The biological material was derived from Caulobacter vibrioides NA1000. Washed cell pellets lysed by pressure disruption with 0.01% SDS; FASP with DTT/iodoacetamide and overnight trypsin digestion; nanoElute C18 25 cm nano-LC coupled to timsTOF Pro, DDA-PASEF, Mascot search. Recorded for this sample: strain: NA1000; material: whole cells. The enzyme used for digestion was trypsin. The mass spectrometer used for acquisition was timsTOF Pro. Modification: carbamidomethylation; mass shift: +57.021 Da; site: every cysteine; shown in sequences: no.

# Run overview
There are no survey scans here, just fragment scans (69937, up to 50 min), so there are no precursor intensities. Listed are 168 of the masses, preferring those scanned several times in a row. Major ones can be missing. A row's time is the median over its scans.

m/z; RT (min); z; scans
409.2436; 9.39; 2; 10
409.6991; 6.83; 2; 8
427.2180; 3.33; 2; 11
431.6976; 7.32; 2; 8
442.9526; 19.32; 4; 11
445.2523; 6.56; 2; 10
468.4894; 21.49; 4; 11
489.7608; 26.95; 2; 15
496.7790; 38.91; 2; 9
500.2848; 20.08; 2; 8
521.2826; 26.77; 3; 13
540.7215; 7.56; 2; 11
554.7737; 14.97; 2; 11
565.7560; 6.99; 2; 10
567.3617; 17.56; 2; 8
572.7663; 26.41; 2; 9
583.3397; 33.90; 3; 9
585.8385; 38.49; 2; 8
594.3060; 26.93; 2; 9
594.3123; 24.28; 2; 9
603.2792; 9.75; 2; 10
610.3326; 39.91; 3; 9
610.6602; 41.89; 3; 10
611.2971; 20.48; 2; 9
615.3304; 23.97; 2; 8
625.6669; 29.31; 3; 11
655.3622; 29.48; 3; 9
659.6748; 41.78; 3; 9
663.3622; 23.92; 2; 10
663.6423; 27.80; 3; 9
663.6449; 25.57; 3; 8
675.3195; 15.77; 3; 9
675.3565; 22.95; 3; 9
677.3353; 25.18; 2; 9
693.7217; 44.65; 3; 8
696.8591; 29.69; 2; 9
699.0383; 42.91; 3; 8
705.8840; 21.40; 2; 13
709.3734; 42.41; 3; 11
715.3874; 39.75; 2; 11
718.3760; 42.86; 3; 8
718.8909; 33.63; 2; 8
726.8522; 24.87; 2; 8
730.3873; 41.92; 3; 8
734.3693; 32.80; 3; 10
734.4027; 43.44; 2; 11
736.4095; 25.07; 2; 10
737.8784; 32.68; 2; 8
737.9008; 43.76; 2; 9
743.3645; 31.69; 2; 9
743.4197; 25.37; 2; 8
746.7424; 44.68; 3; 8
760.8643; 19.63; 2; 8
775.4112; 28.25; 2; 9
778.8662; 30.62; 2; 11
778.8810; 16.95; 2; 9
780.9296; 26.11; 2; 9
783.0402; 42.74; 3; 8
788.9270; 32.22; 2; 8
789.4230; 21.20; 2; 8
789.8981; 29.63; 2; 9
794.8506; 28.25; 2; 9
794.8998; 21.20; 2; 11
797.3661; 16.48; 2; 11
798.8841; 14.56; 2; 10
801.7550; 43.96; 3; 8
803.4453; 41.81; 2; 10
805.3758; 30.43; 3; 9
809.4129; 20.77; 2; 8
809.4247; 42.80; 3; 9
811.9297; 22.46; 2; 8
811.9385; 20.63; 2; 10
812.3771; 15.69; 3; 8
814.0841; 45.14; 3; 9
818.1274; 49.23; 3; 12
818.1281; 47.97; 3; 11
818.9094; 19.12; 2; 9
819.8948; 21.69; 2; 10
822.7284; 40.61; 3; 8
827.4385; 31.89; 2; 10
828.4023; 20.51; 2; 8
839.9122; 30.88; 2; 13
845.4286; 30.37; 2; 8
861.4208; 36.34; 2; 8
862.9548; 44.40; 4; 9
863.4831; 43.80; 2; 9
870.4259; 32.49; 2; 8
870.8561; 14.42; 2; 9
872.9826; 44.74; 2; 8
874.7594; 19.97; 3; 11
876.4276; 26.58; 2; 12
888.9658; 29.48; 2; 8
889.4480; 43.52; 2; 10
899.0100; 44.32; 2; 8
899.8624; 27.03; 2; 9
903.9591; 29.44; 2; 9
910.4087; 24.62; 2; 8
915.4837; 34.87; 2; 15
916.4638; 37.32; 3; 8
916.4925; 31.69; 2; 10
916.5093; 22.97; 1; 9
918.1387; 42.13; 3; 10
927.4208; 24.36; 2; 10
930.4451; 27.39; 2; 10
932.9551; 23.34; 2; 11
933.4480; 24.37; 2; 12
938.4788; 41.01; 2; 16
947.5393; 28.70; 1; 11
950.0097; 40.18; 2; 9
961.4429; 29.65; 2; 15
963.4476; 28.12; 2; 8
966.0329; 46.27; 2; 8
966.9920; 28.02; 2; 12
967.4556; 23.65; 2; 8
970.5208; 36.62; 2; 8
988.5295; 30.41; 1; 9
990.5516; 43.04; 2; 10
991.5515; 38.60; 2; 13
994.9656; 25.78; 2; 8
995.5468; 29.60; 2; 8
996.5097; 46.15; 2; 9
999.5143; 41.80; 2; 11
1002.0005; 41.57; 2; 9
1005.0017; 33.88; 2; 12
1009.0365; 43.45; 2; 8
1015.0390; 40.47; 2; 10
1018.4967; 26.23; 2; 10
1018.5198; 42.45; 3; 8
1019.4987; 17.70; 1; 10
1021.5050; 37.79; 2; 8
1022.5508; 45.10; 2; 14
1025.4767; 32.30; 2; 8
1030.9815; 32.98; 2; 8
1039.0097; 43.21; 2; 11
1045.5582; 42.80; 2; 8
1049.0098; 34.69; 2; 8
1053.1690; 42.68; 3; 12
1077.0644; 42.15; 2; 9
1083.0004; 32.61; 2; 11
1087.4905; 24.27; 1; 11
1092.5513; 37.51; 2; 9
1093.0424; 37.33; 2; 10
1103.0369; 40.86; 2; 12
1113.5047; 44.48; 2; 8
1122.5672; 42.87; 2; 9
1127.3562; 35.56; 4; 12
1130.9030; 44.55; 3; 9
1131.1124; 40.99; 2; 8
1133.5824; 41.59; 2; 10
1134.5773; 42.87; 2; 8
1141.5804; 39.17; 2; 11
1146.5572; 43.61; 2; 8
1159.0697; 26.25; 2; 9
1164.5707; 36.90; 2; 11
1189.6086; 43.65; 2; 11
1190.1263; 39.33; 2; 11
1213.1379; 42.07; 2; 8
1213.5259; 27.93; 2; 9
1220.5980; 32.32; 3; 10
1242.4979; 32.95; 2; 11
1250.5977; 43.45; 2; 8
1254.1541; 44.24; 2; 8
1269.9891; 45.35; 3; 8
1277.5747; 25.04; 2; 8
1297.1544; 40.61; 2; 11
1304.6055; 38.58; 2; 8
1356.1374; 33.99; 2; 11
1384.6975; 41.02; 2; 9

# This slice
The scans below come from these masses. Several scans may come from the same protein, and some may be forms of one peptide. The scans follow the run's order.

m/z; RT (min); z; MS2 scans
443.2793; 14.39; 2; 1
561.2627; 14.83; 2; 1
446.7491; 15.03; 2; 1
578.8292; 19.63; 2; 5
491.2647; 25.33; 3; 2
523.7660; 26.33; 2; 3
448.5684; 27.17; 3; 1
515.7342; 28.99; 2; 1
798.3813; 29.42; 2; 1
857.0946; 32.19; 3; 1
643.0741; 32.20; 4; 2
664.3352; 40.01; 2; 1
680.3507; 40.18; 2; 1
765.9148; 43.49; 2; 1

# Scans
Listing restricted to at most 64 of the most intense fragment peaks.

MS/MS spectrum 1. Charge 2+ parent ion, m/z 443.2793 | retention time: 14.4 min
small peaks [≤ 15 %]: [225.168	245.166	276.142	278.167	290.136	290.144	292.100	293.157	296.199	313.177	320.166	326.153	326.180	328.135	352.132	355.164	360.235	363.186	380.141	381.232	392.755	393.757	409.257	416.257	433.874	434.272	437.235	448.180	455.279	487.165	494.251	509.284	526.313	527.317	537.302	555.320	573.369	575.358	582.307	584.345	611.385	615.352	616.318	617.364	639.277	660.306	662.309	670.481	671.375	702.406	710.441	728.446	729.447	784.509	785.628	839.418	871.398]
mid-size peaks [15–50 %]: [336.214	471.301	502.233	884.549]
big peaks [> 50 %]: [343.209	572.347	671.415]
What each peak is:
671.415,y6
572.347,y5
343.209,y3
471.301,y4
336.214,y6++
434.272,precursor-H2O++
326.180,y3-NH3
296.199,b3-H2O
392.755,y7++
278.167,y5-NH3++
555.320,y5-NH3
526.313,b5-NH3
784.509,y7
Proposed peptide: TLVTKPAR - 0.99
Protein: NYN domain protein (CCNA_01619, A0A0H3C8E5)

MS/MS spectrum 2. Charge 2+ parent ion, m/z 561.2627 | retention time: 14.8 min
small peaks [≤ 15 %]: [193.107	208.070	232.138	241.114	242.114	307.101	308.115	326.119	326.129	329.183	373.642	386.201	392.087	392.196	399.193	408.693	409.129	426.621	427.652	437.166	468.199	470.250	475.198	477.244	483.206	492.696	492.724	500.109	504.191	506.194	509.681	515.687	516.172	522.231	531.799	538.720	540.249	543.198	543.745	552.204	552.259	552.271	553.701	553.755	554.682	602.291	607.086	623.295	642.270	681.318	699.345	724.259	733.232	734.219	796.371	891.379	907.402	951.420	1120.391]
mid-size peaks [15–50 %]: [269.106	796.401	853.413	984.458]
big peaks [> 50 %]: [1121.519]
What each peak is:
1121.519,precursor
853.413,y9
796.401,y8
984.458,y10
269.106,b2
699.345,y7
552.259,precursor-H2O++
602.291,y6
326.129,b3
241.114,a2
308.115,b3-H2O
232.138,y2
492.724,y10++
Proposed peptide: HMGPPPGTDGR - 0.99
Protein: Single domain receiver protein CleA (cleA, A0A0H3C5X2)

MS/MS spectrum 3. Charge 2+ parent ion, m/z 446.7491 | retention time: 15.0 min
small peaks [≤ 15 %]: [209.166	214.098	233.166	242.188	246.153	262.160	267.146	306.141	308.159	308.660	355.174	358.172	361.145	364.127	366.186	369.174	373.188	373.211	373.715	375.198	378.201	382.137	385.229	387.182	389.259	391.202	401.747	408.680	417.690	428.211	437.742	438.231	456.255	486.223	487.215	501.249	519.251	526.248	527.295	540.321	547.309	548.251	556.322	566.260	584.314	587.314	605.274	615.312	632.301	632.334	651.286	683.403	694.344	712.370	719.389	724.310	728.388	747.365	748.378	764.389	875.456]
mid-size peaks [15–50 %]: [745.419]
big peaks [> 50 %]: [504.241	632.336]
What each peak is:
632.336,y5
504.241,y4
745.419,y6
246.153,y2
375.198,y3
615.312,y5-NH3
438.231,precursor-NH3++
233.166,a2
308.159,y5-NH3++
242.188,internal LK
373.211,y6++
487.215,y4-NH3
728.388,y6-NH3
358.172,y3-NH3
437.742,precursor-H2O++
Proposed peptide: FLKEEAR - 0.99
Protein: Acyl-CoA dehydrogenase, short-chain specific (CCNA_02564, A0A0H3CA38)

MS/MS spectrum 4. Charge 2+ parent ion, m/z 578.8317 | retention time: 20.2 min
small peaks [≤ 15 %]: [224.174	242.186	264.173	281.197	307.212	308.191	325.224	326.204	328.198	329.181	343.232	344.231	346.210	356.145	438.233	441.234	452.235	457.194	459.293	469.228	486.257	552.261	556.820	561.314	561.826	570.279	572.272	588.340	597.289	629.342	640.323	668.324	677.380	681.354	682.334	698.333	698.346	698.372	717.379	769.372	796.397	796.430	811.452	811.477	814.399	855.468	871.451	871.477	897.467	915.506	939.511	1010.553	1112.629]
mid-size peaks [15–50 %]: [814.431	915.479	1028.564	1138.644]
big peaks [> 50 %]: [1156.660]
What each peak is:
1156.660,precursor
814.431,y7
915.479,y8
1028.564,y9
459.293,y4
698.372,b6
356.145,internal PEE
1010.553,b9
597.289,internal PEEIQ
343.232,b3
346.210,y3
469.228,internal PEEI
329.181,y3-NH3
588.340,y5
668.324,internal PEEIQA
717.379,y6
441.234,internal LTPE
325.224,b3-H2O
897.467,y8-H2O
939.511,b8
326.204,b3-NH3
811.452,b7
224.174,b2-H2O
457.194,internal TPEE
242.186,b2
328.198,y3-H2O
Proposed peptide: KLTPEEIQAK - 0.99
Protein: Uncharacterized protein (CCNA_00687, A0A0H3C5C6)

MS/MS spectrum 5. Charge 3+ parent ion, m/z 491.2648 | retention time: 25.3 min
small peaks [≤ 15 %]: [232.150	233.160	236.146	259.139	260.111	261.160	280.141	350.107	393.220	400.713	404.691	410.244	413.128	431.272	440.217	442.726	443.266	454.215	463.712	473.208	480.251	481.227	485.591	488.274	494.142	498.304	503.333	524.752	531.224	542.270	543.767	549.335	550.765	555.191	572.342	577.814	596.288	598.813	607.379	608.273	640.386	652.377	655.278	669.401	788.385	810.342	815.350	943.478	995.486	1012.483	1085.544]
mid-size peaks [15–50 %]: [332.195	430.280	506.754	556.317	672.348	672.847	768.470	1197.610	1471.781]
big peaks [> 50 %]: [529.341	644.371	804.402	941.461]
What each peak is:
941.461,y8
804.402,y7
644.371,y6
529.341,y5
672.847,y12++ isotope
672.348,y12++
1471.781,precursor
430.280,y4
506.754,y9++
332.195,internal FLA
542.270,y10++
598.813,y11++
463.712,b8-NH3++
261.160,internal FL
280.141,internal AAH
485.591,precursor-NH3+++
443.266,b4-NH3
Proposed peptide: KFLAAHCDVGVVR - 0.99
Protein: Acyl-CoA dehydrogenase, short-chain specific (CCNA_02564, A0A0H3CA38)

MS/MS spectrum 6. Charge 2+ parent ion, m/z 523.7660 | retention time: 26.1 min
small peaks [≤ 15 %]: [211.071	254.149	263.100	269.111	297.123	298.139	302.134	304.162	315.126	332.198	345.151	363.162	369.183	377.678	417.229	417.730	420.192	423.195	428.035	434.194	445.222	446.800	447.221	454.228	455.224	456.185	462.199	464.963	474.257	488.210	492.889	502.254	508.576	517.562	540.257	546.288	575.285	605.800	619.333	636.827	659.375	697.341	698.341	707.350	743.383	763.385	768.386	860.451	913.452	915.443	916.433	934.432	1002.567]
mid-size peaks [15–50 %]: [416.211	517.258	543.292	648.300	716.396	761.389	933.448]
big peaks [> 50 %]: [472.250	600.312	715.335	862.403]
What each peak is:
600.312,y6
715.335,y7
472.250,y4
862.403,y8
933.448,y9
543.292,y5
455.224,y4-NH3
447.221,b4
916.433,y9-NH3
915.443,y9-H2O
743.383,b8
304.162,y2
423.195,y8-NH3++
575.285,b6
332.198,b3
298.139,internal PAE
Proposed peptide: IAFDGAPAER - 0.99
Protein: Acyl-CoA dehydrogenase, short-chain specific (CCNA_02564, A0A0H3CA38)

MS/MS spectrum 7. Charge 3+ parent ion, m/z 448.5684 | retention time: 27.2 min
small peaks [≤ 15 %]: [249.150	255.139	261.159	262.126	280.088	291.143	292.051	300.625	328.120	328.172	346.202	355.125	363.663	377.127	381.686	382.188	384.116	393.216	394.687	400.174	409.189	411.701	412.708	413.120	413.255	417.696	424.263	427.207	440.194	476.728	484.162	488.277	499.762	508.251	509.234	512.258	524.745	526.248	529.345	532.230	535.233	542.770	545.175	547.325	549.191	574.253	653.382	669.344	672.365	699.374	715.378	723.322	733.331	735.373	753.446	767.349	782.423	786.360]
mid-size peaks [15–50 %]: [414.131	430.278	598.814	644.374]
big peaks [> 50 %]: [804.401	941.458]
Relative to scan 5, this peptide measures about 128.09 Da lighter. Shared peaks include that scan's y4, y5, y6, y7, y8 and y11++.
What each peak is:
804.401,y7
941.458,y8
430.278,y4
644.374,y6
598.814,y11++
529.345,y5
484.162,internal AHCD
413.255,y4-NH3
261.159,b2
Proposed peptide: FLAAHCDVGVVR - 0.99
Protein: Acyl-CoA dehydrogenase, short-chain specific (CCNA_02564, A0A0H3CA38)

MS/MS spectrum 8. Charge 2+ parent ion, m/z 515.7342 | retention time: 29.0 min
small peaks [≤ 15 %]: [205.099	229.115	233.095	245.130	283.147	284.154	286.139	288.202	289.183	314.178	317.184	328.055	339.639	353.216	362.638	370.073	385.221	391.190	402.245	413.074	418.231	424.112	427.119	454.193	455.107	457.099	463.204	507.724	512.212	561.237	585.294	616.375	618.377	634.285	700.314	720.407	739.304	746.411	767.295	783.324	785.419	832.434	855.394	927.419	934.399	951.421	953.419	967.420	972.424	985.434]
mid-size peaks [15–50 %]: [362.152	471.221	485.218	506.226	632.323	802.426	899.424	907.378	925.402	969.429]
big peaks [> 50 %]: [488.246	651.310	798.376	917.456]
What each peak is:
488.246,y4
798.376,y6
651.310,y5
899.424,y7
471.221,y4-NH3
362.152,b3-H2O
634.285,y5-NH3
233.095,b2
391.190,y3
205.099,a2
Proposed peptide: MTFYPTDR - 0.99
Protein: NYN domain protein (CCNA_01619, A0A0H3C8E5)

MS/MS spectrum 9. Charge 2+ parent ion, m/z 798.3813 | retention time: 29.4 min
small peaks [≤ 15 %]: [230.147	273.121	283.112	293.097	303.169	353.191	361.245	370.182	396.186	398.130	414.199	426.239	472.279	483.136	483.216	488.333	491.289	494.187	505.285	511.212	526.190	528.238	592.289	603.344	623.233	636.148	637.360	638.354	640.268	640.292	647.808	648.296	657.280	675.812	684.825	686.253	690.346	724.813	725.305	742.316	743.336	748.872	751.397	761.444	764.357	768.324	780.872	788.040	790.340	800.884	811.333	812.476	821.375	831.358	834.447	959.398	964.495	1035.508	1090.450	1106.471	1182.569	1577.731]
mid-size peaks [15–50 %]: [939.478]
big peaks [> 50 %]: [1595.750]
What each peak is:
1595.750,precursor
939.478,y8
361.245,y3
396.186,b4-H2O
751.397,y6
511.212,b5-NH3
657.280,b6
1182.569,y10
528.238,b5
675.812,y12-NH3++
959.398,b9
637.360,y5
1106.471,b10
640.268,b6-NH3
414.199,b4
472.279,y4-H2O
230.147,y2-H2O
834.447,y7-H2O
Proposed peptide: LN(+0.98)GQNESTNFELTK - 0.90 / LNGQ(+0.98)NESTNFELTK - 0.05
Too few site-determining ions to place the modification firmly.
Protein: Cell division coordinator CpoB (ybgF, A0A0H3CBB8)

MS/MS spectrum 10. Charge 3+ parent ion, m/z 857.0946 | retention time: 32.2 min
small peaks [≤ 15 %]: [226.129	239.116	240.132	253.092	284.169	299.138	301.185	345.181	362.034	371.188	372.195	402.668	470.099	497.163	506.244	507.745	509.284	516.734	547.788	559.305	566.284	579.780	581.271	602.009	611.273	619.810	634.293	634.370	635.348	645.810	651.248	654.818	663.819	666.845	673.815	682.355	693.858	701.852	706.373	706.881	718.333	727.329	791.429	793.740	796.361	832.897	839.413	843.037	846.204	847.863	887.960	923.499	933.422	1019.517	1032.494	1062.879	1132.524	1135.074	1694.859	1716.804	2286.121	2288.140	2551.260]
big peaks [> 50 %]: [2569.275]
What each peak is:
2569.275,precursor
1032.494,y9
933.422,y8
796.361,y7
2286.121,b24
566.284,y10++
654.818,b15-NH3++
284.169,y2
547.788,b12++
611.273,y5
1019.517,b22-H2O++
507.745,y9-H2O++
619.810,b14++
Proposed peptide: GAGGRPALLDADGSSIVVHANPDDHK - 0.90
Protein: Superoxide dismutase [Cu-Zn] (sodC, P20379)

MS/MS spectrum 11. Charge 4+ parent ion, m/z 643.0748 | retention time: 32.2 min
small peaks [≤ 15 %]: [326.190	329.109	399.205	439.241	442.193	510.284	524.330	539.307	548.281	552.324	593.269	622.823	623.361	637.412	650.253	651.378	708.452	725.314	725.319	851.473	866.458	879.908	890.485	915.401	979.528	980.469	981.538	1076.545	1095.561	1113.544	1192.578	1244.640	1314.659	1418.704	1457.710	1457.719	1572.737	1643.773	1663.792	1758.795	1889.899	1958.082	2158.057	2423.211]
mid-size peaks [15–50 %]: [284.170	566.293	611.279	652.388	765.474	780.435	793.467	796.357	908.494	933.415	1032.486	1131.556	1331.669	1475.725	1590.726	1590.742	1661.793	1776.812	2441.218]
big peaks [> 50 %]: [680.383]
Same neutral mass as scan 10, in a different charge state and at about the same time. The peaks in common include scan 10's y2, y5, y7, y8 and y9.
What each peak is:
680.383,b8
908.494,b10
1590.742,y15
1475.725,y14
933.415,y8
1776.812,y17
652.388,a8
793.467,b9
1032.486,y9
2441.218,y24
796.357,y7
1661.793,y16
611.279,y5
765.474,a9
1131.556,y10
284.170,y2
1331.669,y12
1418.704,y13
399.205,b5
979.528,b11
1244.640,y11
1758.795,y17-H2O
1457.710,y14-H2O
1572.737,y15-H2O
725.319,y6
890.485,b10-H2O
622.823,y11++
1643.773,y16-H2O
593.269,y5-H2O
915.401,y8-H2O
1076.545,b12-H2O
879.908,y17-H2O++
1113.544,y10-H2O
1889.899,y18
Proposed peptide: GAGGRPALLDADGSSIVVHANPDDHK - 0.99
Protein: Superoxide dismutase [Cu-Zn] (sodC, P20379)

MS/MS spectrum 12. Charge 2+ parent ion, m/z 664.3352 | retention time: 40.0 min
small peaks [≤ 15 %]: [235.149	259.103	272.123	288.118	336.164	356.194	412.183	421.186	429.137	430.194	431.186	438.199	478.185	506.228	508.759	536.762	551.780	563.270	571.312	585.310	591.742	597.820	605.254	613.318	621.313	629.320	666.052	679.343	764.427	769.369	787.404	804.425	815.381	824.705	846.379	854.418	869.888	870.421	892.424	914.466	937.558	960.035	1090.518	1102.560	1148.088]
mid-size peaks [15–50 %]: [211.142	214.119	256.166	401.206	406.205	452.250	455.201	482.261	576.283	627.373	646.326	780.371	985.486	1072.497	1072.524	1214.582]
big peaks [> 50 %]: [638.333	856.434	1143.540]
What each peak is:
1143.540,y10
638.333,y5
856.434,y7
1214.582,y11
452.250,y4
985.486,y8
256.166,b3
1072.497,y9
536.762,y9++
288.118,internal ASE
563.270,y10-H2O++
621.313,y5-NH3
Proposed peptide: IAASEAFWFASK - 0.99
Protein: Acyl-CoA dehydrogenase, short-chain specific (CCNA_02564, A0A0H3CA38)

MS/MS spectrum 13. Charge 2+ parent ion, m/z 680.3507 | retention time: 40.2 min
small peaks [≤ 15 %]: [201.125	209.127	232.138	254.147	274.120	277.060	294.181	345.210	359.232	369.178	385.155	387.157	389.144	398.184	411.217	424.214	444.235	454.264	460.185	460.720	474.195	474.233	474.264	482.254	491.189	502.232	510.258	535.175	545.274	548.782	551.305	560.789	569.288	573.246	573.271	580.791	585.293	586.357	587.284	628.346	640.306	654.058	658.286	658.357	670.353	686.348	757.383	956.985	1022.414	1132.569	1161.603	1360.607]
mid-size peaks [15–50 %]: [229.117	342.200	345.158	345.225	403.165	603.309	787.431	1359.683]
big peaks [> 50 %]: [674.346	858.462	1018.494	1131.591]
What each peak is:
674.346,y6
858.462,y8
1018.494,y9
1131.591,y10
603.309,y5
787.431,y7
1359.683,precursor
345.158,internal LCA
229.117,b2
403.165,internal ELC
345.225,y3
342.200,b3
573.271,b5
474.264,y4
502.232,b4
686.348,b6
545.274,a5
474.233,a4
274.120,internal LC
232.138,y2
385.155,internal ELC-H2O
201.125,a2
658.357,a6
585.293,y5-H2O
757.383,b7
Proposed peptide: VELCAIAEELGR - 0.99
Protein: Acyl-CoA dehydrogenase, short-chain specific (CCNA_02564, A0A0H3CA38)

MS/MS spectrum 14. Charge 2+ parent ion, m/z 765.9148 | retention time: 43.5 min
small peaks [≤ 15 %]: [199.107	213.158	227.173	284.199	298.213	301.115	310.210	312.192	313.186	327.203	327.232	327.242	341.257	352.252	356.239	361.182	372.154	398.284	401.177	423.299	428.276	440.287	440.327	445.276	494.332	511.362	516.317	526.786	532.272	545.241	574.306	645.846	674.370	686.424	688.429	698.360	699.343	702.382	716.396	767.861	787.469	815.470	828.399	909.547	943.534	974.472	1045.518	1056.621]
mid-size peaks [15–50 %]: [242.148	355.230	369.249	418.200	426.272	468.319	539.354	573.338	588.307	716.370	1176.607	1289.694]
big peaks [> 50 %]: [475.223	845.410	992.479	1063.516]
What each peak is:
1063.516,y10
475.223,y5
992.479,y9
845.410,y8
355.230,b4
468.319,b5
716.370,y7
588.307,y6
539.354,b6
242.148,b3
1176.607,y11
1289.694,y12
418.200,y4
699.343,y7-NH3
686.424,b7
815.470,b8
298.213,internal LLA
1045.518,y10-H2O
511.362,a6
787.469,a8
213.158,internal VL
974.472,y9-H2O
284.199,internal AVL
532.272,y10++
401.177,y4-NH3
361.182,y3
440.327,a5
943.534,b9
698.360,y7-H2O
1056.621,b10
227.173,internal LL
828.399,y8-NH3
301.115,internal GGAD
Proposed peptide: AAVLLAFEQLGGADR - 0.99
Protein: Acyl-CoA dehydrogenase, short-chain specific (CCNA_02564, A0A0H3CA38)

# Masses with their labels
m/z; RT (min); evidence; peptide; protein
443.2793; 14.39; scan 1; TLVTKPAR; NYN domain protein (A0A0H3C8E5)
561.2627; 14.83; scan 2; HMGPPPGTDGR; cleA
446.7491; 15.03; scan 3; FLKEEAR; Acyl-CoA dehydrogenase, short-chain specific (A0A0H3CA38)
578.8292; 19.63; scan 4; KLTPEEIQAK; Uncharacterized protein (A0A0H3C5C6)
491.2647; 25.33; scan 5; KFLAAHCDVGVVR; Acyl-CoA dehydrogenase, short-chain specific (A0A0H3CA38)
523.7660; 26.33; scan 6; IAFDGAPAER; Acyl-CoA dehydrogenase, short-chain specific (A0A0H3CA38)
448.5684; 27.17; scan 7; FLAAHCDVGVVR; Acyl-CoA dehydrogenase, short-chain specific (A0A0H3CA38)
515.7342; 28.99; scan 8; MTFYPTDR; NYN domain protein (A0A0H3C8E5)
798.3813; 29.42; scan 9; LN(+0.98)GQNESTNFELTK (site uncertain); ybgF
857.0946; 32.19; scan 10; GAGGRPALLDADGSSIVVHANPDDHK; sodC
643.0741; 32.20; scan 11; GAGGRPALLDADGSSIVVHANPDDHK; sodC
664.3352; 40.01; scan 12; IAASEAFWFASK; Acyl-CoA dehydrogenase, short-chain specific (A0A0H3CA38)
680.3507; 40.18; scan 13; VELCAIAEELGR; Acyl-CoA dehydrogenase, short-chain specific (A0A0H3CA38)
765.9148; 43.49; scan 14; AAVLLAFEQLGGADR; Acyl-CoA dehydrogenase, short-chain specific (A0A0H3CA38)

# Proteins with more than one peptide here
- Scans 1 and 8: 2 peptides of NYN domain protein (CCNA_01619, A0A0H3C8E5). These scans cover residues 1-8 and 75-82 of its 198 residues.
- Scans 3, 5, 6, 7, 12, 13 and 14: 7 peptides of Acyl-CoA dehydrogenase, short-chain specific (CCNA_02564, A0A0H3CA38). These scans cover residues 11-30, 70-81, 202-211, 229-243 and 309-320 of its 371 residues.